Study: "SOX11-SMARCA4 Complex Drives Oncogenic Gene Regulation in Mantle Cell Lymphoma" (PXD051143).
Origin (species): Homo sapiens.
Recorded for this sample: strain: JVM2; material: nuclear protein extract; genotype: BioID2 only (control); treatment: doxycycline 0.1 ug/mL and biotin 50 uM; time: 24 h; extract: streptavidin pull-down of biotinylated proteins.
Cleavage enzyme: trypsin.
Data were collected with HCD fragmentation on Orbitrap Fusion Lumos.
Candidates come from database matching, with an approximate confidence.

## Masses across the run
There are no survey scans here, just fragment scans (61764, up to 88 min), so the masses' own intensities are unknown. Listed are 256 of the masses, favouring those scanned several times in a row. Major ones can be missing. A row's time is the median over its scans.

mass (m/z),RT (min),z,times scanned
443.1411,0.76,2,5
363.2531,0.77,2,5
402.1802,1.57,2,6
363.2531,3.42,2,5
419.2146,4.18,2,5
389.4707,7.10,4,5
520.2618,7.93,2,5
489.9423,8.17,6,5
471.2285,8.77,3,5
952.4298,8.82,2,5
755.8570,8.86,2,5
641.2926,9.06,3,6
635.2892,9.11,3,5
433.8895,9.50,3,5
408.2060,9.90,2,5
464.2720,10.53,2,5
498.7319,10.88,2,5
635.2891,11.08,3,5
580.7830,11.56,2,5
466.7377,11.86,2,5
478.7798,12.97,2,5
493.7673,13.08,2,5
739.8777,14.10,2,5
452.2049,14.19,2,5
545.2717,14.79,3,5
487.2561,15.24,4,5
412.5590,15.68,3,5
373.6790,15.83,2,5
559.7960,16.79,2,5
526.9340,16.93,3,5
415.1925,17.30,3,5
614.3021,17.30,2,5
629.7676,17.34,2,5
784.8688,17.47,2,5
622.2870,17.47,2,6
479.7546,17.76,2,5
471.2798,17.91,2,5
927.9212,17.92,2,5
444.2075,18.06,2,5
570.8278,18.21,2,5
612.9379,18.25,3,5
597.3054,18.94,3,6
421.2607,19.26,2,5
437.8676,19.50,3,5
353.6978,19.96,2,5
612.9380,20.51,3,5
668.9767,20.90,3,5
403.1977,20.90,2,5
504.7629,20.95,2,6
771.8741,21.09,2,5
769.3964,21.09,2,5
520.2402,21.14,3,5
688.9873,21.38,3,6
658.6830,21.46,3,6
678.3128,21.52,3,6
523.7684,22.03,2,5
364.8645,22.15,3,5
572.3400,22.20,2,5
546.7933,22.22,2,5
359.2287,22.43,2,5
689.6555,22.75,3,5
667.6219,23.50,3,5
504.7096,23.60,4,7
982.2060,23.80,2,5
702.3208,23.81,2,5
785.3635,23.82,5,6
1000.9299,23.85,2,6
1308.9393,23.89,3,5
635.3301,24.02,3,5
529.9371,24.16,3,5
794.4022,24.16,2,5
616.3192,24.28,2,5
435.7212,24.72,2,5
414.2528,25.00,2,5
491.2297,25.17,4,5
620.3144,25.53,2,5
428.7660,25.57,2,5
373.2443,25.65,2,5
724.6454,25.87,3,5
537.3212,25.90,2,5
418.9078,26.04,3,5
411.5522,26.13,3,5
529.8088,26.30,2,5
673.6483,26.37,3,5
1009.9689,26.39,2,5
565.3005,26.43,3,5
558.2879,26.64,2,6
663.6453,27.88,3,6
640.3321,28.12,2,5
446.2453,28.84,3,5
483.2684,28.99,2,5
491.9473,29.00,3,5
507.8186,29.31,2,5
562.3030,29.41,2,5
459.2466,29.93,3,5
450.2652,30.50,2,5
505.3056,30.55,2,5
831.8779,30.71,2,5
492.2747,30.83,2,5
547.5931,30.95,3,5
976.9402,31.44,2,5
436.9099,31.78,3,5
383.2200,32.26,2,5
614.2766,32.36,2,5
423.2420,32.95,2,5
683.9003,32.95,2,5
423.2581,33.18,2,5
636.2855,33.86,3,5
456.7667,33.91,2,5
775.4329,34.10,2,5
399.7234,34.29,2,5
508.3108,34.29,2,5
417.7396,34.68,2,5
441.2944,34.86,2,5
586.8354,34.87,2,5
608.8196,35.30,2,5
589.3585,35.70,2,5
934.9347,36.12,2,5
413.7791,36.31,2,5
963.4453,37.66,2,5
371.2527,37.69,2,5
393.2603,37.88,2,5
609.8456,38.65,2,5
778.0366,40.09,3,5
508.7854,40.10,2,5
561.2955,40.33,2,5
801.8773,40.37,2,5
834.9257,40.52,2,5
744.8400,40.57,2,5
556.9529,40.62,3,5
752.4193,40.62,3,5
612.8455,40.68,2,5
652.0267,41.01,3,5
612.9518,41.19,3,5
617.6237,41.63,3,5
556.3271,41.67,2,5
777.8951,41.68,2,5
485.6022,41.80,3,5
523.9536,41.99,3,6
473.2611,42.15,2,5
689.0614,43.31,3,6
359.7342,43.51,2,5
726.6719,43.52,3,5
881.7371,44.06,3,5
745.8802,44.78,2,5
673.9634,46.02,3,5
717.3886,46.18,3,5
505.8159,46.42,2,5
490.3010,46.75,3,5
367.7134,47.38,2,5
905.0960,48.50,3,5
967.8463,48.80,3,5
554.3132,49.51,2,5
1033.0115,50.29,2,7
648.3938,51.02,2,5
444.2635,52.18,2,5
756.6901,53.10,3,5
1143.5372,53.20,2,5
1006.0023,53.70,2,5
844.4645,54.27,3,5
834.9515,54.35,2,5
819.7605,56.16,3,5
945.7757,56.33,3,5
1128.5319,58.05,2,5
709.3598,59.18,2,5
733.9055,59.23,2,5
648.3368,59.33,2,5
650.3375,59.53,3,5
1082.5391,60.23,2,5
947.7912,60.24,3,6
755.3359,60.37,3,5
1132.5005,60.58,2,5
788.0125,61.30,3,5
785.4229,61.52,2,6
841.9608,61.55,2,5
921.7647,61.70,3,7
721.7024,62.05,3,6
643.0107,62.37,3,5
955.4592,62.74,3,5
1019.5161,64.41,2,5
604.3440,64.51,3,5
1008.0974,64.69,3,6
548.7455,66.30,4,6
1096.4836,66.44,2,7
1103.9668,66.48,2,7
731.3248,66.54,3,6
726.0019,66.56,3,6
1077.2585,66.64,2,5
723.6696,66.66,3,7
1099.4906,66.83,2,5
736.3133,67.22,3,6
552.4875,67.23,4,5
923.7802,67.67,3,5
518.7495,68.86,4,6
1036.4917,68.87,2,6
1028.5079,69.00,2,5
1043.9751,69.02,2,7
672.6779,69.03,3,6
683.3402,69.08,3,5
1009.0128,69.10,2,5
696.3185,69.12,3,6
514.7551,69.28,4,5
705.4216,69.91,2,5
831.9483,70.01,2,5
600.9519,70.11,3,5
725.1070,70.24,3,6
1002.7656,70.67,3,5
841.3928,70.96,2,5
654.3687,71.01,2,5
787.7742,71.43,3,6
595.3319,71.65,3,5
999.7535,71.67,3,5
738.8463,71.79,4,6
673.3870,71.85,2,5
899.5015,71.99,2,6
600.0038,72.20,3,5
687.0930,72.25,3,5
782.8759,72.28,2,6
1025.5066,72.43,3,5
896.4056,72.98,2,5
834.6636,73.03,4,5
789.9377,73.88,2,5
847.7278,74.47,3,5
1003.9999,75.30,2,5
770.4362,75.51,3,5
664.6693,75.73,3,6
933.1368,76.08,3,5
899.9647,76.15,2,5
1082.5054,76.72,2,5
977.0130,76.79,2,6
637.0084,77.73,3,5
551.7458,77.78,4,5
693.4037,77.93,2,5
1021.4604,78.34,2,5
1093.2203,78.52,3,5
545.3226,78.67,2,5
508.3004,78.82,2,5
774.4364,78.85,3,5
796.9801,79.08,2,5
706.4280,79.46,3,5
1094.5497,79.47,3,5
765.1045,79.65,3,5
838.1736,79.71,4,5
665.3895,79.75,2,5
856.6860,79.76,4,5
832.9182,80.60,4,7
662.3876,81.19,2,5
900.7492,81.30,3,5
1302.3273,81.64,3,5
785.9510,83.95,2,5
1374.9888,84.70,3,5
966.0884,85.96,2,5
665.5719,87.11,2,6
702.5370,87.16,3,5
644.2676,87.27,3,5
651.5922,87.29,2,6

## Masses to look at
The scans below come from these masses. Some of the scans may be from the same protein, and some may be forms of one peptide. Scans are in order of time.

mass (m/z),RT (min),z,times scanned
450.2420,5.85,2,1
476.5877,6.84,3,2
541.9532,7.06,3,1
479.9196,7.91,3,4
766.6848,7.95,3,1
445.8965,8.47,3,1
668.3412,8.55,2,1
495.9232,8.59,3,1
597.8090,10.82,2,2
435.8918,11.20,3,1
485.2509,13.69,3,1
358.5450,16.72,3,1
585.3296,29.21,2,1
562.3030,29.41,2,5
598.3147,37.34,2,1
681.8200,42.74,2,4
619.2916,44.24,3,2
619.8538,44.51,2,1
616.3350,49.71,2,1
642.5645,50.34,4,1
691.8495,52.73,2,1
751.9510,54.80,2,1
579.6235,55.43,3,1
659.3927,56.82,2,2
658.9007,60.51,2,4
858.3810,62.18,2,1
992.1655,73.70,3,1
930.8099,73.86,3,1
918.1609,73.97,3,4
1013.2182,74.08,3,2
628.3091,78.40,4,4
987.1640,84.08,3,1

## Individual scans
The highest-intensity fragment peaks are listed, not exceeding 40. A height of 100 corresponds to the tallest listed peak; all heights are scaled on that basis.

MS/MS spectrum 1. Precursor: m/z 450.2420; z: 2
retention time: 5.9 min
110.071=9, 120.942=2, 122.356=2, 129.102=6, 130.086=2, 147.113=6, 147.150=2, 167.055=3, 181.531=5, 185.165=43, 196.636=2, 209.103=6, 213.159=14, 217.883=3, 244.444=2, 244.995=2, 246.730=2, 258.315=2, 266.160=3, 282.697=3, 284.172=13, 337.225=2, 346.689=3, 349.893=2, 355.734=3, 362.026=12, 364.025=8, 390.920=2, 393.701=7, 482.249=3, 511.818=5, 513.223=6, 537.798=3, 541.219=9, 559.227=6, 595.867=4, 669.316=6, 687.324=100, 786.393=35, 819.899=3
Fragment ions: 110.071 immonium H, 129.102 y1-H2O, 130.086 y1-NH3, 147.113 y1, 185.165 a2, 213.159 b2, 266.160 y2-H2O, 284.172 y2, 393.701 y7++, 669.316 y6-H2O, 687.324 y6, 786.393 y7
Best hit: IVGC(cam)SVHK (prob. 0.98)

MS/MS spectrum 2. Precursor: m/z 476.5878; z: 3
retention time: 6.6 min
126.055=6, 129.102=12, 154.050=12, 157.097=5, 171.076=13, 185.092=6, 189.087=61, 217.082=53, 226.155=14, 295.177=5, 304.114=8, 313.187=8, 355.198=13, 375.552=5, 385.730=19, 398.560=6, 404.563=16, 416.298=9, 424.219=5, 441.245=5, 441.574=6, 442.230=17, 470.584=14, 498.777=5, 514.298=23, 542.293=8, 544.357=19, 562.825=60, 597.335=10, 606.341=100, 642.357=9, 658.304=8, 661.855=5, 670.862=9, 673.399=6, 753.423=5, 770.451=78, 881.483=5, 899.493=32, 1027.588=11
Fragment ions: 129.102 y1-H2O, 157.097 int(SP-CO), 185.092 int(SP), 189.087 a2, 217.082 b2, 226.155 int(PK), 295.177 int(SPK-H2O), 304.114 b3, 313.187 int(SPK), 355.198 int(PKE), 375.552 y9+++, 385.730 y6++, 404.563 y10+++, 416.298 y3, 441.245 y7-H2O++, 442.230 int(ESPK), 470.584 parent-H2O+++, 514.298 y8++, 544.357 y4, 562.825 y9++, 597.335 y10-H2O++, 606.341 y10++, 658.304 b6, 661.855 y11-H2O++, 670.862 y11++, 673.399 y5, 753.423 y6-NH3, 770.451 y6, 881.483 y7-H2O, 899.493 y7, 1027.588 y8
Best hit: SESPKEPEQLRK (prob. 0.99)

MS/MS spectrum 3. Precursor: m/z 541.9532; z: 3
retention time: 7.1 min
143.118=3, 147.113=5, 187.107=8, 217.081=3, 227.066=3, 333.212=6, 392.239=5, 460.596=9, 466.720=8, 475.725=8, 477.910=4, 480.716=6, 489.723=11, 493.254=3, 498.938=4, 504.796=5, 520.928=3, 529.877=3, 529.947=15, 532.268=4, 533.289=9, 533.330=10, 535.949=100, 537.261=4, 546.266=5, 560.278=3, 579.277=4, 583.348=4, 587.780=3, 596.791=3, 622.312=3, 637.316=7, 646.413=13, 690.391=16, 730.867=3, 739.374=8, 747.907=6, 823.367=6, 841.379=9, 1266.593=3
Fragment ions: 147.113 y1, 217.081 a2, 227.066 b2-H2O, 333.212 y2, 392.239 y6++, 460.596 y12+++, 480.716 b9-H2O++, 489.723 b9++, 498.938 y13+++, 504.796 y9++, 533.330 y4, 535.949 parent-H2O+++, 537.261 b10-H2O++, 546.266 b10++, 587.780 b11-H2O++, 596.791 b11++, 637.316 b12-H2O++, 646.413 y5, 690.391 y12++, 739.374 b13++, 747.907 y13++, 823.367 b8-H2O, 841.379 b8
Best hit: EDSQRPGAHLTVK(cm)K (prob. 0.75); alternatively another sequence or form (prob. 0.25)

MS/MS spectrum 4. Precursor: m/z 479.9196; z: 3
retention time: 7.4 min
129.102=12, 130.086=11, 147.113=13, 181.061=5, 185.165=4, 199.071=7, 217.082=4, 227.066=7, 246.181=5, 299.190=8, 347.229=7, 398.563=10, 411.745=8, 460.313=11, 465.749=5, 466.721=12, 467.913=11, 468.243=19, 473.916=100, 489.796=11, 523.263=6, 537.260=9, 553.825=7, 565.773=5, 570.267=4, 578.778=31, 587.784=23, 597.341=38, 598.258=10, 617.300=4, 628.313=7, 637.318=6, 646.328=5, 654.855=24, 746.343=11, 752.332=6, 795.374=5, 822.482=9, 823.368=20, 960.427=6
Fragment ions: 129.102 y1-H2O, 130.086 y1-NH3, 147.113 y1, 217.082 a2, 227.066 b2-H2O, 246.181 y2, 299.190 y5++, 347.229 y3, 398.563 y11+++, 411.745 y8++, 460.313 y4, 473.916 parent-H2O+++, 489.796 y9++, 537.260 b10-H2O++, 553.825 y10++, 587.784 b11-H2O++, 597.341 y11++, 598.258 b5-H2O, 637.318 b12-H2O++, 646.328 b12++, 654.855 y12++, 752.332 b7-H2O, 822.482 y8, 823.368 b8-H2O, 960.427 b9-H2O
Best hit: EDSQRPGAHLTVK (prob. 0.99)

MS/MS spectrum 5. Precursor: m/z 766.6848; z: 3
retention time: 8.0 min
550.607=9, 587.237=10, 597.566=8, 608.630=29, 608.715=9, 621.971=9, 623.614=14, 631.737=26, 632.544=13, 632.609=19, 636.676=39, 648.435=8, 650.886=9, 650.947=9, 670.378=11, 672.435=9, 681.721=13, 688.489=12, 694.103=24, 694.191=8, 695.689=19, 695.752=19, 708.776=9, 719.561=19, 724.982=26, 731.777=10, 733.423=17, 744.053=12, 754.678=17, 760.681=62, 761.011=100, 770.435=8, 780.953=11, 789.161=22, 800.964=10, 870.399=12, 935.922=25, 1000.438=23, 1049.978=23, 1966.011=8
Fragment ions: 760.681 parent-H2O+++, 761.011 parent-NH3+++, 870.399 y15++, 935.922 y16++, 1000.438 y17++, 1049.978 y18++
Best hit: QAVEMKNDK(cm)SEEEQSSSSVK (prob. 0.15); alternatively QAVEMK(cm)NDKSEEEQSSSSVK (prob. 0.15); alternatively another sequence or form (prob. 0.70)
The doubt is over which residue is modified.

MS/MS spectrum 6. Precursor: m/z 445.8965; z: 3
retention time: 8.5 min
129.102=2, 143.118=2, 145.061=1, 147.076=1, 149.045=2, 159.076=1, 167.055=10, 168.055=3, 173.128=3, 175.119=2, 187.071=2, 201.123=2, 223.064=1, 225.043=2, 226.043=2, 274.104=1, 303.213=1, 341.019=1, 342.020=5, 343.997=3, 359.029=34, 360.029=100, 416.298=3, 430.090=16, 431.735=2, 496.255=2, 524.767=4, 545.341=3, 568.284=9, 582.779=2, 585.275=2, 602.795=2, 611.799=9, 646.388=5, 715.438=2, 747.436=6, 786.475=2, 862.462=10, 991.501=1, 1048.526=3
Fragment ions: 129.102 y1-H2O, 173.128 a2, 201.123 b2, 274.104 int(SGE), 303.213 y2, 416.298 y3, 431.735 y7++, 496.255 y8++, 524.767 y9++, 545.341 y4, 568.284 y10++, 602.795 y11-H2O++, 611.799 y11++, 646.388 y5, 747.436 y6, 862.462 y7, 991.501 y8, 1048.526 y9
Best hit: LSSGEDTTELRK (prob. 0.99)

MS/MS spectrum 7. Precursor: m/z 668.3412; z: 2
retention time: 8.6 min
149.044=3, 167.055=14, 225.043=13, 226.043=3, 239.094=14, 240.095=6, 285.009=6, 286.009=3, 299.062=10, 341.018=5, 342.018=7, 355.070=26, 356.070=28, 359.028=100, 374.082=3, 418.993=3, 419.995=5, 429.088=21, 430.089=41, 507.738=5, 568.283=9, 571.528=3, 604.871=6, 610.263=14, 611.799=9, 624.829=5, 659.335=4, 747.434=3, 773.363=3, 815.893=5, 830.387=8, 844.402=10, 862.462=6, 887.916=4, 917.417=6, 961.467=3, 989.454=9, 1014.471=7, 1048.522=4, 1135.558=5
Same neutral mass as scan 6, in a different charge state and at about the same time. Shared peaks include scan 6's y6, y7, y9, y10++ and y11++.
Fragment ions: 568.283 y10++, 611.799 y11++, 659.335 parent-H2O++, 747.434 y6, 862.462 y7, 1048.522 y9, 1135.558 y10
Best hit: LSSGEDTTELRK (prob. 0.90)

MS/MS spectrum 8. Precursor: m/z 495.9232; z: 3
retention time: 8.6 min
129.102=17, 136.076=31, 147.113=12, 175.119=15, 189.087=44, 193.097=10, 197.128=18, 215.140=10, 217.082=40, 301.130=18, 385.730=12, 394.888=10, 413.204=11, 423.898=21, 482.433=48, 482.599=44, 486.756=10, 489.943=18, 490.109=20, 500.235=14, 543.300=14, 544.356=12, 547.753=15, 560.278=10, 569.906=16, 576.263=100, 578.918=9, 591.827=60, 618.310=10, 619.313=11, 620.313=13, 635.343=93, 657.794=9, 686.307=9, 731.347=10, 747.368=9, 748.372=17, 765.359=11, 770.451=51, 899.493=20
Compared with scan 2, this peptide measures about 58.01 Da heavier. The peaks in common include that scan's b2, y4, y6, y6++ and y7. Moved by the same mass, divided by the ion's charge: that scan's y8++ to 543.300, y9++ to 591.827, y9+++ to 394.888, y10++ to 635.343, y10+++ to 423.898.
Fragment ions: 129.102 y1-H2O, 147.113 y1, 189.087 a2, 217.082 b2, 385.730 y6++, 394.888 y9+++, 413.204 int(PK(cm)E), 423.898 y10+++, 500.235 int(ESPK(cm)), 543.300 y8++, 544.356 y4, 591.827 y9++, 635.343 y10++, 770.451 y6, 899.493 y7
Best hit: SESPK(cm)EPEQLRK (prob. 0.75); alternatively another sequence or form (prob. 0.25)

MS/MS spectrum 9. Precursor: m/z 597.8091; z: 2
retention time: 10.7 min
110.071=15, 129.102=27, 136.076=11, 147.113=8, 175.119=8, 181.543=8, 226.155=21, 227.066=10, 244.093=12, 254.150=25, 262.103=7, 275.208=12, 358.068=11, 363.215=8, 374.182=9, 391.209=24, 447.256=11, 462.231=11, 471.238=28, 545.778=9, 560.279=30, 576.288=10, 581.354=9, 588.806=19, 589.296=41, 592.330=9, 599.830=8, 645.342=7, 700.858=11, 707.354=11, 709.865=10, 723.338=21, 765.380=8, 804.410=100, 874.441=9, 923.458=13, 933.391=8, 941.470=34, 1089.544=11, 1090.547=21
Fragment ions: 129.102 y1-H2O, 147.113 y1, 244.093 b3, 588.806 parent-H2O++, 589.296 parent-NH3++, 874.441 b8
Best hit: EGGFIVRDSSK (prob. 0.90)

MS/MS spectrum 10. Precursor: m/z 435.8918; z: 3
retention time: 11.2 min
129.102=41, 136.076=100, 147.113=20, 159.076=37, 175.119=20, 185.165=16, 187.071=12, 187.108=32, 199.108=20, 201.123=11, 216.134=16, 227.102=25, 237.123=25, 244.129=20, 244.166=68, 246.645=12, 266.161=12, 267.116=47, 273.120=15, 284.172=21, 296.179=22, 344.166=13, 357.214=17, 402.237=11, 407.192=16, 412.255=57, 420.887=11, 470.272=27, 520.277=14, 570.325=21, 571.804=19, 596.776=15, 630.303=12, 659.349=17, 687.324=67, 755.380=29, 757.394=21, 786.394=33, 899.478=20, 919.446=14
Against scan 1, the neutral mass is about 406.18 Da heavier. Shared peaks include scan 1's y1, y2, y6 and y7.
Fragment ions: 129.102 y1-H2O, 136.076 immonium Y, 147.113 y1, 266.161 y2-H2O, 284.172 y2, 344.166 y6++, 357.214 int(GK(cm)I), 407.192 b3, 470.272 y4, 520.277 b4, 571.804 y10++, 630.303 y5, 687.324 y6, 786.394 y7, 899.478 y8
Best hit: YGK(cm)IVGC(cam)SVHK (prob. 0.75); alternatively another sequence or form (prob. 0.25)

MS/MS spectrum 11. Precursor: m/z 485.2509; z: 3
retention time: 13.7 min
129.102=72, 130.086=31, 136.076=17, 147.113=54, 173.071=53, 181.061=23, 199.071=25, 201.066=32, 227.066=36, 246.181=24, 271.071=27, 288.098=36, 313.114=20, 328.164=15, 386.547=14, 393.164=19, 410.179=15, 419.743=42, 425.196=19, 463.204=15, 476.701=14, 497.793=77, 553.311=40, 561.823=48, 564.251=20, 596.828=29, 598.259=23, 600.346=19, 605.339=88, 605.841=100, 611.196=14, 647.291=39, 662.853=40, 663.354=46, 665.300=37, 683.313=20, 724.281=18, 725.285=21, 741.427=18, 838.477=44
Fragment ions: 129.102 y1-H2O, 130.086 y1-NH3, 147.113 y1, 227.066 b2-H2O, 246.181 y2, 419.743 y8++, 497.793 y9++, 553.311 y10-NH3++, 561.823 y10++, 596.828 y11-NH3++, 598.259 b5-H2O, 605.339 y11++, 605.841 y11++ M+1, 662.853 y12++, 663.354 y12++ M+1, 741.427 y7, 838.477 y8
Best hit: EDSQRPGAH(ox)LTVK (prob. 0.50); alternatively EDSQRP(ox)GAHLTVK (prob. 0.25); alternatively another sequence or form (prob. 0.25)
The doubt is over which residue is modified.

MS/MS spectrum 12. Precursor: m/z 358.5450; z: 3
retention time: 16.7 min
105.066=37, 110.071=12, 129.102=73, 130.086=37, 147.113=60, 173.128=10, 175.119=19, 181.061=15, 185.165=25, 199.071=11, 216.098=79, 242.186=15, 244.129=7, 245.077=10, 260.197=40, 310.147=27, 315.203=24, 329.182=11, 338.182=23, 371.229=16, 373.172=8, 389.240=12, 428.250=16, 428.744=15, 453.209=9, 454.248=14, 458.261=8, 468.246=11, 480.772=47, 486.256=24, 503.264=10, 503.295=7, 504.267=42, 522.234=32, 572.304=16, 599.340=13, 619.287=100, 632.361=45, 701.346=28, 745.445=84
Fragment ions: 129.102 y1-H2O, 130.086 y1-NH3, 147.113 y1, 173.128 a2, 216.098 int(SQ), 242.186 y2-H2O, 244.129 int(KD), 245.077 int(DE), 260.197 y2, 329.182 b3, 371.229 y3-H2O, 373.172 int(KDE), 389.240 y3, 428.250 y7-H2O++, 428.744 y7-NH3++, 480.772 y8++, 486.256 y4-H2O, 504.267 y4, 632.361 y5, 745.445 y6
Best hit: ISQLKDELK (prob. 0.99)

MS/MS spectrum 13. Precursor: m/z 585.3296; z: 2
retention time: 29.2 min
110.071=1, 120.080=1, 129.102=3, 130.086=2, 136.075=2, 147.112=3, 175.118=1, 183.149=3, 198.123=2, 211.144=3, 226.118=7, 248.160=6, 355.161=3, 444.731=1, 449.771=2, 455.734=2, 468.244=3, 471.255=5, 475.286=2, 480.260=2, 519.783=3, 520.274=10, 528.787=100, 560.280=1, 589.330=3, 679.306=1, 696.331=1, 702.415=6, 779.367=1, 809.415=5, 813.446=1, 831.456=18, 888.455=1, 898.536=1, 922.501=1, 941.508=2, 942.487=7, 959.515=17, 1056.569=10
Fragment ions: 129.102 y1-H2O, 130.086 y1-NH3, 147.112 y1, 183.149 a2, 198.123 int(PQ-CO), 211.144 b2, 226.118 int(PQ), 248.160 y2, 355.161 int(PQE), 468.244 b4, 471.255 y8-H2O++, 475.286 y4, 480.260 y8++, 519.783 y9-H2O++, 520.274 y9-NH3++, 528.787 y9++, 589.330 y5, 696.331 int(PQELNN), 702.415 y6, 809.415 b7, 813.446 y7-H2O, 831.456 y7, 922.501 b8, 941.508 y8-H2O, 942.487 y8-NH3, 959.515 y8, 1056.569 y9
Best hit: IPQELNNITK (prob. 0.99)

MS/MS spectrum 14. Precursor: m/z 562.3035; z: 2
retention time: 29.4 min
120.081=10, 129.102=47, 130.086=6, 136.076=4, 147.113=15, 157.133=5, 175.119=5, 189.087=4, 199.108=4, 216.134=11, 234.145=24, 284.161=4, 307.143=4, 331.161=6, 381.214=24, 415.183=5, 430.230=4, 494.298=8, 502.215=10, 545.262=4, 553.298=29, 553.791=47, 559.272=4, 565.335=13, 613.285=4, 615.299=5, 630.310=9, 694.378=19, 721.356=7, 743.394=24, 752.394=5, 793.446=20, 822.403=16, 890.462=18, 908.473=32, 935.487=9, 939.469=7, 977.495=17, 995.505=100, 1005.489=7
Fragment ions: 120.081 immonium F, 129.102 y1-H2O, 130.086 y1-NH3, 147.113 y1, 199.108 b2-NH3, 216.134 b2, 234.145 y2, 307.143 b6-NH3++, 331.161 b3, 381.214 y3, 415.183 int(DVEA), 430.230 b4, 494.298 y4, 553.298 parent-H2O++, 553.791 parent-NH3++, 559.272 b5, 565.335 y5, 613.285 b6-NH3, 630.310 b6, 694.378 y6, 743.394 b7, 793.446 y7, 890.462 b8, 908.473 y8, 977.495 b9, 995.505 y9
Best hit: KSDVEAIFSK (prob. 0.99)

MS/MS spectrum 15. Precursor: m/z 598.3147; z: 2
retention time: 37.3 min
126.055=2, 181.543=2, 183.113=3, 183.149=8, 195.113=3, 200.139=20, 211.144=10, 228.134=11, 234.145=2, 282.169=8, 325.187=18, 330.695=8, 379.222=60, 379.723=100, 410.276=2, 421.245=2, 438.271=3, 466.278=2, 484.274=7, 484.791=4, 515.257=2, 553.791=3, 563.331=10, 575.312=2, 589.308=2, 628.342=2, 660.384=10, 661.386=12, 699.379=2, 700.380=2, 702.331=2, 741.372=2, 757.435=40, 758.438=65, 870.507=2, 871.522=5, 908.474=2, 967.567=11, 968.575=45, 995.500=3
Fragment ions: 234.145 y2, 589.308 parent-H2O++, 702.331 b6, 908.474 y8, 995.500 y9
Best hit: K(lac)SDVEAIFSK (prob. 0.40); alternatively another sequence or form (prob. 0.60)

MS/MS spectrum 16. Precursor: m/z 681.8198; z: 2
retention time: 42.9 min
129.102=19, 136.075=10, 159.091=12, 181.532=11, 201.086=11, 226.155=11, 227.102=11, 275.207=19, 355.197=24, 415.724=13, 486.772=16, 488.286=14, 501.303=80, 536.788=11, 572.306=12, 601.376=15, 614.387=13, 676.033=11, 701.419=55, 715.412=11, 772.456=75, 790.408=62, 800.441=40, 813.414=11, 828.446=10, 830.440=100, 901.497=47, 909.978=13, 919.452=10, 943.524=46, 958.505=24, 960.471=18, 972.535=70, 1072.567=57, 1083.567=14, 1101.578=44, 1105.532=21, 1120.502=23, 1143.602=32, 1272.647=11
Fragment ions: 129.102 y1-H2O, 159.091 immonium W, 790.408 y7, 919.452 y8, 1105.532 y9
Best hit: EQWEPVFQN(deam)GK (prob. 0.50); alternatively LEC(cam)C(cam)PNLFGPR (prob. 0.20); alternatively EQWEPVFQ(deam)NGK (prob. 0.10); alternatively another sequence or form (prob. 0.20)

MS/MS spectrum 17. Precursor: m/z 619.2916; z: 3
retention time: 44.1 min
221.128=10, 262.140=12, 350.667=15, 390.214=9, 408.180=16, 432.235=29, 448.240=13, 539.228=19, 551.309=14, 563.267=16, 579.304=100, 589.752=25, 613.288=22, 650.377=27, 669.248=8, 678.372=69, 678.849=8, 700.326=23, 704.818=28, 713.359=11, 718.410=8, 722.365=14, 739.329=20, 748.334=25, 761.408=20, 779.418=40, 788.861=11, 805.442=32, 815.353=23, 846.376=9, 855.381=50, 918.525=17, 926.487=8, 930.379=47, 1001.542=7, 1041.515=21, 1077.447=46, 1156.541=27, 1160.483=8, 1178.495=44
Fragment ions: 262.140 y2, 350.667 y6++, 390.214 b7++, 408.180 y7++, 432.235 b4, 448.240 y4, 539.228 y9++, 551.309 a5, 563.267 y5, 579.304 b5, 589.752 y10++, 613.288 parent-H2O+++, 650.377 a6, 678.372 b6, 700.326 y6, 704.818 b12++, 739.329 b13-H2O++, 748.334 b13++, 761.408 b7-H2O, 779.418 b7, 788.861 b14-H2O++, 815.353 y7, 846.376 b15-H2O++, 855.381 b15++, 926.487 b8, 930.379 y8, 1041.515 b9, 1077.447 y9, 1156.541 b10, 1160.483 y10-H2O, 1178.495 y10
Best hit: RGFAFVTFDDHDSVDK (prob. 0.99)
Looks chimeric with: APEKPLHEVPSGNSLLSSETILR (4+), giving 718.410 y6, 805.442 y7, 918.525 y8, 1001.542 b9

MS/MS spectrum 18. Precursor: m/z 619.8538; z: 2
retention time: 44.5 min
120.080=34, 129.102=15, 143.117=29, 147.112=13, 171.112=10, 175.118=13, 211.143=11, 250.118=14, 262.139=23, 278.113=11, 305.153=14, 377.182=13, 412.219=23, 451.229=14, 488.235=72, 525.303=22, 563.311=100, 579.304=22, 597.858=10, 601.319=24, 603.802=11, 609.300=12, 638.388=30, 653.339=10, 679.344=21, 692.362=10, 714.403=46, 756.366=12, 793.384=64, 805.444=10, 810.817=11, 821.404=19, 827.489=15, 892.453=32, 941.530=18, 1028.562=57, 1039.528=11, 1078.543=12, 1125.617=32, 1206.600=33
Fragment ions: 129.102 y1-H2O, 147.112 y1, 211.143 b2, 262.139 y2, 412.219 b4, 488.235 y4, 525.303 b5, 563.311 y10++, 601.319 y5, 638.388 b6, 714.403 y6, 827.489 y7, 941.530 y8, 1028.562 y9, 1125.617 y10
Best hit: IPSNILLPEDK (prob. 0.99)

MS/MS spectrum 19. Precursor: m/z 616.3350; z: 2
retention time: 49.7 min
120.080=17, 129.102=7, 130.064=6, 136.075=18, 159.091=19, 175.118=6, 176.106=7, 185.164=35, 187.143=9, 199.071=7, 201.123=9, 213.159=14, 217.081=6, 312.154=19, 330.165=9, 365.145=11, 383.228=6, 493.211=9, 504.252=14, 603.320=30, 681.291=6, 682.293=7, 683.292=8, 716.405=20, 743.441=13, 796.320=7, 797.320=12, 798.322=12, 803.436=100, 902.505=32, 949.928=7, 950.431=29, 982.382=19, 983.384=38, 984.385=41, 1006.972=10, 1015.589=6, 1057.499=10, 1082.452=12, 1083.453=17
Fragment ions: 175.118 y1, 199.071 b2-H2O, 217.081 b2, 312.154 b3-H2O, 330.165 b3, 504.252 y4, 603.320 y5, 716.405 y6, 803.436 y7, 902.505 y8, 1015.589 y9
Best hit: ESLVSLVQNSR (prob. 0.99)

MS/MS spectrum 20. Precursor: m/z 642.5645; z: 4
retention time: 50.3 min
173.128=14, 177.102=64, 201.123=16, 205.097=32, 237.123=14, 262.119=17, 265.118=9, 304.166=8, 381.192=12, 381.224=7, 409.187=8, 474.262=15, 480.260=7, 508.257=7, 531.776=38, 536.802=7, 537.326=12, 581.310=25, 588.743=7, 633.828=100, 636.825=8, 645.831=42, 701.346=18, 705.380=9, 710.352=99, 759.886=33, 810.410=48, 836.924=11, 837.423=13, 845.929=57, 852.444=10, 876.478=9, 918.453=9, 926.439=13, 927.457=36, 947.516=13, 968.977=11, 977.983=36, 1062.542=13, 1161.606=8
Fragment ions: 177.102 a2, 205.097 b2, 262.119 b3, 304.166 int(GFV), 381.192 a4, 381.224 y3, 409.187 b4, 480.260 a5, 508.257 b5, 537.326 y4, 633.828 y11++, 705.380 y6-NH3, 926.439 b9-H2O
Best hit: GFGFVTYATVEEVDAAM(cam)NARPHK (prob. 0.25); alternatively GFGFVTYATVEEVD(cam)AAMNARPHK (prob. 0.10); alternatively another sequence or form (prob. 0.65)
The doubt is over which residue is modified.

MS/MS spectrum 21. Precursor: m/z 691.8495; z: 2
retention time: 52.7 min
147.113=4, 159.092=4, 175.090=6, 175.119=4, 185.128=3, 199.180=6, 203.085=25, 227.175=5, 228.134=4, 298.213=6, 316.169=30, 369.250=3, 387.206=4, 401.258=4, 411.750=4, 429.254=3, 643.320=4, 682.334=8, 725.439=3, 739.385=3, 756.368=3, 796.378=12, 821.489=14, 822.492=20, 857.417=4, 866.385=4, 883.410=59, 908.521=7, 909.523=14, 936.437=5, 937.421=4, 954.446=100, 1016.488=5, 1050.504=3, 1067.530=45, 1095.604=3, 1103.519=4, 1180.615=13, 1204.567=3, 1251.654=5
Fragment ions: 175.090 a2, 175.119 y1, 185.128 int(AL), 199.180 int(LL-CO), 203.085 b2, 227.175 int(LL), 298.213 int(ALL), 316.169 b3, 369.250 int(ALLA), 401.258 a4, 429.254 b4, 682.334 y5, 796.378 y6, 866.385 y7-NH3, 883.410 y7, 936.437 y8-H2O, 937.421 y8-NH3, 954.446 y8, 1050.504 y9-NH3, 1067.530 y9, 1180.615 y10, 1251.654 y11
Best hit: MALLASNSC(cam)FIR (prob. 0.99)

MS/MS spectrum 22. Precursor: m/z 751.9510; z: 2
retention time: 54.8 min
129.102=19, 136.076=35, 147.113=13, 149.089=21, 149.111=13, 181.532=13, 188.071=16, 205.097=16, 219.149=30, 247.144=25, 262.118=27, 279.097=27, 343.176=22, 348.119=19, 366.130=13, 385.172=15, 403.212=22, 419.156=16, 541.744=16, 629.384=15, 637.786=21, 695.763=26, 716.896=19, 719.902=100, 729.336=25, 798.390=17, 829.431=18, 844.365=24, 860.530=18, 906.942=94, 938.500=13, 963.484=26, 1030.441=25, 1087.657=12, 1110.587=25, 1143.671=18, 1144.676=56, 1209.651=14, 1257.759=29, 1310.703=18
Fragment ions: 129.102 y1-H2O, 147.113 y1, 219.149 a2, 247.144 b2, 1143.671 y10
Best hit: VFIGNLNTLVVK(cm)K (prob. 0.35); alternatively another sequence or form (prob. 0.65)

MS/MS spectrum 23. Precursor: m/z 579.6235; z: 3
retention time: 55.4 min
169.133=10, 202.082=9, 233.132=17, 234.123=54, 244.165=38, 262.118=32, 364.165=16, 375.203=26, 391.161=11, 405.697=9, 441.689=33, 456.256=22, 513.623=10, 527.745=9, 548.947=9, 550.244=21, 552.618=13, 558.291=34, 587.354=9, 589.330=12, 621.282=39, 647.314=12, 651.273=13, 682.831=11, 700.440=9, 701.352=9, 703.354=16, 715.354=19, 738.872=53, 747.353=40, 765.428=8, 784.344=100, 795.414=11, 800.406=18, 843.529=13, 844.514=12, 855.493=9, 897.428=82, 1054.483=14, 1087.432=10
Fragment ions: 233.132 a2, 244.165 y2, 558.291 parent-CH4SO+++, 703.354 y13++, 738.872 y14++, 795.414 y15++, 855.493 y8
Best hit: M(ox)IAGQVLDINLAAEPK with a calcium ion in place of two protons (+37.947 Da); the site is not settled (prob. 0.40); alternatively another sequence or form (prob. 0.60)

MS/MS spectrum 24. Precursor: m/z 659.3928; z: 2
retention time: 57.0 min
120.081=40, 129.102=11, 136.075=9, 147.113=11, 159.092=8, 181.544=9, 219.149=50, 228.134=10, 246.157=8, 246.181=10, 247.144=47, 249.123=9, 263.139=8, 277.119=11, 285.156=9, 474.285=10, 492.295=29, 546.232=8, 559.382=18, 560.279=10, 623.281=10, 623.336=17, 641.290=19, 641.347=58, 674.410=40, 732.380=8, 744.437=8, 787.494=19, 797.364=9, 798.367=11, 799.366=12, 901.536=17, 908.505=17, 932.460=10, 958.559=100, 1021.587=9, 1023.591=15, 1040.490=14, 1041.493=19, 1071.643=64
Fragment ions: 120.081 immonium F, 129.102 y1-H2O, 147.113 y1, 219.149 a2, 228.134 int(NL), 246.181 y2, 247.144 b2, 285.156 int(IGN), 559.382 y5, 674.410 y6, 787.494 y7, 901.536 y8, 958.559 y9, 1071.643 y10
Best hit: VFIGNLN(deam)TLVVK (prob. 0.99)

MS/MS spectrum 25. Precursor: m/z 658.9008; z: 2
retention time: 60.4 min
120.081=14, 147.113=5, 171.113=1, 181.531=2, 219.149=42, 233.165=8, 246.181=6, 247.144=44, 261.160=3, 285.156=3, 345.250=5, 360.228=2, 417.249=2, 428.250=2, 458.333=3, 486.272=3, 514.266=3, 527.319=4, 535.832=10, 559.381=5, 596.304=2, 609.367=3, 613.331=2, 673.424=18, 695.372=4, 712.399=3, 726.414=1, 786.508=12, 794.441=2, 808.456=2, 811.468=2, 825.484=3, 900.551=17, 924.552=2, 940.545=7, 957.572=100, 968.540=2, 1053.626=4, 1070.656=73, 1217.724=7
Compared with scan 24, the neutral mass is about 0.98 Da lighter. Shared peaks include scan 24's b2, y1, y2 and y5. Moved by the same mass: scan 24's y6 to 673.424, y7 to 786.508, y8 to 900.551, y9 to 957.572, y10 to 1070.656.
Fragment ions: 120.081 immonium F, 147.113 y1, 171.113 int(IG), 219.149 a2, 233.165 int(FI-CO), 246.181 y2, 247.144 b2, 261.160 int(FI), 285.156 int(IGN), 345.250 y3, 360.228 b3, 417.249 b4, 428.250 int(NTLV), 458.333 y4, 514.266 b5-NH3, 527.319 y10-NH3++, 535.832 y10++, 559.381 y5, 609.367 y11++, 673.424 y6, 786.508 y7, 900.551 y8, 940.545 y9-NH3, 957.572 y9, 1070.656 y10, 1217.724 y11
Best hit: VFIGNLNTLVVK (prob. 0.99)

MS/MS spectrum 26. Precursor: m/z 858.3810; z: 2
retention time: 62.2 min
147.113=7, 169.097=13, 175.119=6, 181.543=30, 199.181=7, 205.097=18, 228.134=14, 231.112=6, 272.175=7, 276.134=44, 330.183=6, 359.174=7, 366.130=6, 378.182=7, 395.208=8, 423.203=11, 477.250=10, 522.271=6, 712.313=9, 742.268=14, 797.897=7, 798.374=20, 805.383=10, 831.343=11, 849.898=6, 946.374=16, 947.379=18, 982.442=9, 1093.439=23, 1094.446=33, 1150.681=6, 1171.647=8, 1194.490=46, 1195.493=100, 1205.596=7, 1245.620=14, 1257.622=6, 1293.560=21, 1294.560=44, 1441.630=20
Fragment ions: 147.113 y1, 205.097 b2, 276.134 b3, 395.208 a4, 423.203 b4, 522.271 b5, 831.343 y7, 946.374 y8, 947.379 y8 M+1, 1093.439 y9, 1194.490 y10, 1293.560 y11
Best hit: GFAFVTFDDH(ox)DSVDK (prob. 0.65); alternatively another sequence or form (prob. 0.35)

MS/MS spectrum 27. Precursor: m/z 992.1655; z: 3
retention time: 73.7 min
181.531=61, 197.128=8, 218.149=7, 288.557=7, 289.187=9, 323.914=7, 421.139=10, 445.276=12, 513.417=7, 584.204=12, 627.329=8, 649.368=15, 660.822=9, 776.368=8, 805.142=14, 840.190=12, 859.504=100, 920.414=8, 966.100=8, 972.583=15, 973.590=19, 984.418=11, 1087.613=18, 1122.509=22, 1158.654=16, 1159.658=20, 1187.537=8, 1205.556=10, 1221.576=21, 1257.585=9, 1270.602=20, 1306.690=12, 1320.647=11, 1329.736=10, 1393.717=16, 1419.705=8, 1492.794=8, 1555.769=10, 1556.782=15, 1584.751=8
Fragment ions: 197.128 b2-H2O, 218.149 y2, 289.187 y3, 421.139 int(SM(ox)AD), 445.276 y5, 649.368 y7, 859.504 y9, 972.583 y10, 1087.613 y11, 1122.509 b10, 1158.654 y12, 1159.658 y12 M+1, 1221.576 b11, 1320.647 b12, 1419.705 b13, 1555.769 y15, 1556.782 y15 M+1
Best hit: ITENTSQYQGVVVYSM(ox)ADIPLGFGVAAK (prob. 0.90)

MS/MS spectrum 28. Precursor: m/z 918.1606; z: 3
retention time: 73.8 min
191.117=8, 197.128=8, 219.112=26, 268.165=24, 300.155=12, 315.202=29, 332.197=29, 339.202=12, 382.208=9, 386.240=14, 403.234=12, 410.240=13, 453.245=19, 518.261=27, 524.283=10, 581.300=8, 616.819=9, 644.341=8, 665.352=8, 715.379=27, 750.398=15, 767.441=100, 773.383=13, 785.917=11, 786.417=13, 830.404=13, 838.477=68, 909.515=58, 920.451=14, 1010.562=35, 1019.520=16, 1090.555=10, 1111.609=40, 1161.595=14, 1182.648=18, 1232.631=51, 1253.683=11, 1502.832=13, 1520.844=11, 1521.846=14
Fragment ions: 191.117 a2, 197.128 int(PV), 219.112 b2, 268.165 int(APV), 300.155 int(LAD), 315.202 y3, 332.197 b3, 339.202 int(AAPV), 382.208 int(PAAAA), 386.240 y4, 403.234 b4, 410.240 int(PVAAA), 453.245 int(PAAAAA), 518.261 b5, 767.441 y9, 773.383 b8, 838.477 y10, 909.515 y11, 920.451 b9, 1010.562 y12, 1019.520 b10, 1090.555 b11, 1111.609 y13, 1161.595 b12, 1182.648 y14, 1232.631 b13, 1253.683 y15, 1502.832 y18-H2O, 1520.844 y18, 1521.846 y18 M+1
Best hit: AFLADPSAFVAAAPVAAATTAAPAAAAAPAK (prob. 0.99)

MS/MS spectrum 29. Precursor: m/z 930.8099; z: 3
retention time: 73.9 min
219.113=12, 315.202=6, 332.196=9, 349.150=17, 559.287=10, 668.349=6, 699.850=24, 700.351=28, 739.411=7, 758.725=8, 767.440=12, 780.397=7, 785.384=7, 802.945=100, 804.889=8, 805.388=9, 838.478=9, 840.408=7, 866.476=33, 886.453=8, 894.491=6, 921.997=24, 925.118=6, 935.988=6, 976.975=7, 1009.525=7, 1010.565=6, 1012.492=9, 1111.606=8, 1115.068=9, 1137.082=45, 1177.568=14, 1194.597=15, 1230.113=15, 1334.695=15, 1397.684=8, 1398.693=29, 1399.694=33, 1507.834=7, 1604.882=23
Fragment ions: none made
Best hit: not identified

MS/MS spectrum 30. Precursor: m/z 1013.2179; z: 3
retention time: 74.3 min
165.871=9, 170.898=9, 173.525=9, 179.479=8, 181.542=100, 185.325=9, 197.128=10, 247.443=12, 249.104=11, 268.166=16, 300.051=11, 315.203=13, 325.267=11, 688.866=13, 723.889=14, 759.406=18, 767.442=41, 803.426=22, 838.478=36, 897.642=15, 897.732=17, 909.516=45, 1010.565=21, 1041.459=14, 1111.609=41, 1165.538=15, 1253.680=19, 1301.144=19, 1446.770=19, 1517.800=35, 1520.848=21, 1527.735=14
Fragment ions: 197.128 int(PV), 268.166 b2-H2O, 315.203 y3, 723.889 b14++, 759.406 b15++, 767.442 y9, 803.426 b7, 838.478 y10, 909.516 y11, 1010.565 y12, 1111.609 y13, 1253.680 y15, 1446.770 b14, 1517.800 b15, 1520.848 y18
Best hit: VK(cm)AFLADPSAFVAAAPVAAATTAAPAAAAAPAK (prob. 0.35); alternatively another sequence or form (prob. 0.65)

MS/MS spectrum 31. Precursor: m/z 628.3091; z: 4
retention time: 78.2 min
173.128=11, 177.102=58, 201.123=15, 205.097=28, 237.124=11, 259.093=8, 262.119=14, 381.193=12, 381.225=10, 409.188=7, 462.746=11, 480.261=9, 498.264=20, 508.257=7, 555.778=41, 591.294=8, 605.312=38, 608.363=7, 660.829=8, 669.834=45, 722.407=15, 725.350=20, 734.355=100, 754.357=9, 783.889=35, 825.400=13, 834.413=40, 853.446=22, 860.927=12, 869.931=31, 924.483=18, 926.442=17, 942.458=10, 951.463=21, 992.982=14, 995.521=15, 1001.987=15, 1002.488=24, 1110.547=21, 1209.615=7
Fragment ions: 173.128 int(VT-CO), 177.102 a2, 201.123 int(VT), 205.097 b2, 259.093 int(EE), 262.119 b3, 381.193 a4, 381.225 y3, 409.188 b4, 462.746 y8++, 480.261 a5, 498.264 y9++, 508.257 b5, 555.778 y10++, 591.294 b6-H2O, 605.312 y11++, 608.363 y5, 660.829 y12-H2O++, 669.834 y12++, 722.407 y6, 725.350 y13-H2O++, 734.355 y13++, 754.357 b7-H2O, 783.889 y14++, 825.400 b8-H2O, 834.413 y15++, 853.446 y7, 860.927 y16-H2O++, 869.931 y16++, 924.483 y8, 926.442 b9-H2O, 942.458 y17-H2O++, 951.463 y17++, 992.982 y18-H2O++, 995.521 y9, 1001.987 y18++, 1002.488 y18++ M+1, 1110.547 y10, 1209.615 y11
Best hit: GFGFVTYATVEEVDAAMNARPHK (prob. 0.99)

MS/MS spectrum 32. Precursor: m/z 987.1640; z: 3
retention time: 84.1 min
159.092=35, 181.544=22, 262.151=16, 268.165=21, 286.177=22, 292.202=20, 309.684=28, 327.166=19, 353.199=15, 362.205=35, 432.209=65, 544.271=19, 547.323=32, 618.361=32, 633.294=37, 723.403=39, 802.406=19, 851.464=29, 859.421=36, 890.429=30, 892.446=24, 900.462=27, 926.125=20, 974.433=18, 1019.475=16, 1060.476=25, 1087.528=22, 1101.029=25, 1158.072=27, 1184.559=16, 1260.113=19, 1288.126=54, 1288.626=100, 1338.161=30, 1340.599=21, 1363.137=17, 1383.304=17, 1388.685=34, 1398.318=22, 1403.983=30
Fragment ions: 268.165 b3-H2O, 286.177 b3, 544.271 y5, 1087.528 y10, 1101.029 y19++, 1288.126 y23++, 1288.626 y23++ M+1
Best hit: ALTVGGFIEEEKEDLLQHFSTAN(deam)QGPK (prob. 0.20); alternatively ALTVGGFIEEEKEDLLQHFSTANQ(deam)GPK (prob. 0.15); alternatively another sequence or form (prob. 0.65)
The doubt is over which residue is modified.

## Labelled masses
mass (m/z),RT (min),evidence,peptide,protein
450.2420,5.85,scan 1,IVGC(cam)SVHK,HNRNPC (or a close relative)
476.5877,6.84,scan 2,SESPKEPEQLRK,HNRNPA1 (or a close relative)
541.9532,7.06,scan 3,EDSQRPGAHLTVK(cm)K (uncertain),"HNRNPA1 (or a close relative), if the peptide is right"
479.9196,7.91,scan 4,EDSQRPGAHLTVK,HNRNPA1 (or a close relative)
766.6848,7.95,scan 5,QAVEMKNDK(cm)SEEEQSSSSVK (only a guess),"HNRNPC, if the peptide is right"
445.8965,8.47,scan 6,LSSGEDTTELRK,RBM27
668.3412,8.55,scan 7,LSSGEDTTELRK,RBM27
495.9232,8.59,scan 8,SESPK(cm)EPEQLRK (uncertain),"HNRNPA1 (or a close relative), if the peptide is right"
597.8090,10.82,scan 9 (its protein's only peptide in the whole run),EGGFIVRDSSK,BTK (rests on one peptide)
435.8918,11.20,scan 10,YGK(cm)IVGC(cam)SVHK (uncertain),"HNRNPC (or a close relative), if the peptide is right"
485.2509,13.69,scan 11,EDSQRPGAH(ox)LTVK (only a guess),"HNRNPA1 (or a close relative), if the peptide is right"
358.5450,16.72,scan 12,ISQLKDELK,RBM27
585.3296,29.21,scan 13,IPQELNNITK,RBM27
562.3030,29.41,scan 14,KSDVEAIFSK,HNRNPC (or a close relative)
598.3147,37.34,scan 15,K(lac)SDVEAIFSK (only a guess),"HNRNPC (or a close relative), if the peptide is right"
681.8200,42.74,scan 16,EQWEPVFQN(deam)GK (only a guess),"FRG1, if the peptide is right"
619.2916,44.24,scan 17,RGFAFVTFDDHDSVDK,HNRNPA1 (or a close relative)
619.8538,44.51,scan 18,IPSNILLPEDK,MIS12
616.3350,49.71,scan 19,ESLVSLVQNSR,MIS12
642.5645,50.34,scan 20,GFGFVTYATVEEVDAAM(cam)NARPHK (only a guess),"HNRNPA1 (or a close relative), if the peptide is right"
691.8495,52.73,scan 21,MALLASNSC(cam)FIR,FRG1
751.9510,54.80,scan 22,VFIGNLNTLVVK(cm)K (only a guess),"HNRNPC (or a close relative), if the peptide is right"
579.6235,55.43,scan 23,M(ox)IAGQVLDINLAAEPK with a calcium ion in place of two protons (+37.947 Da); the site is not settled (only a guess),"HNRNPC, if the peptide is right"
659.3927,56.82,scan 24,VFIGNLN(deam)TLVVK,HNRNPC (or a close relative)
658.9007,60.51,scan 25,VFIGNLNTLVVK,HNRNPC (or a close relative)
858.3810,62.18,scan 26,GFAFVTFDDH(ox)DSVDK (uncertain),"HNRNPA1 (or a close relative), if the peptide is right"
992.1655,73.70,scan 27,ITENTSQYQGVVVYSM(ox)ADIPLGFGVAAK,NIP7
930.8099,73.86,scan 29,no label,-
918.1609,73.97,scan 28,AFLADPSAFVAAAPVAAATTAAPAAAAAPAK,RPLP0
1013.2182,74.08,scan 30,VK(cm)AFLADPSAFVAAAPVAAATTAAPAAAAAPAK (only a guess),"RPLP0, if the peptide is right"
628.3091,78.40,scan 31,GFGFVTYATVEEVDAAMNARPHK,HNRNPA1 (or a close relative)
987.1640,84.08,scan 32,ALTVGGFIEEEKEDLLQHFSTAN(deam)QGPK (only a guess),"RBM27, if the peptide is right"

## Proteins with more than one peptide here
- Scans 1, 14, 24 and 25: 3 peptides of Heterogeneous nuclear ribonucleoproteins C1/C2 (HNRNPC, P07910). These scans cover residues 18-39 and 43-50 of its 306 residues. Each could also come from a close relative. Scans 5, 10, 15, 22 and 23 may belong here too.
- Scans 2, 4, 17 and 31: 4 peptides of Heterogeneous nuclear ribonucleoprotein A1 (HNRNPA1, P09651). These scans cover residues 4-15, 56-78, 93-105 and 146-161 of its 372 residues. Each could also come from a close relative. Scans 3, 8, 11, 20 and 26 may belong here too.
- Scans 6, 7, 12 and 13: 3 peptides of RNA-binding protein 27 (RBM27, Q9P2N5). These scans cover residues 607-616, 873-881 and 913-924 of its 1060 residues. Scan 32 may belong here too.
- Scans 18 and 19: 2 peptides of Protein MIS12 homolog (MIS12, Q9H081). These scans cover residues 93-103 and 176-186 of its 205 residues.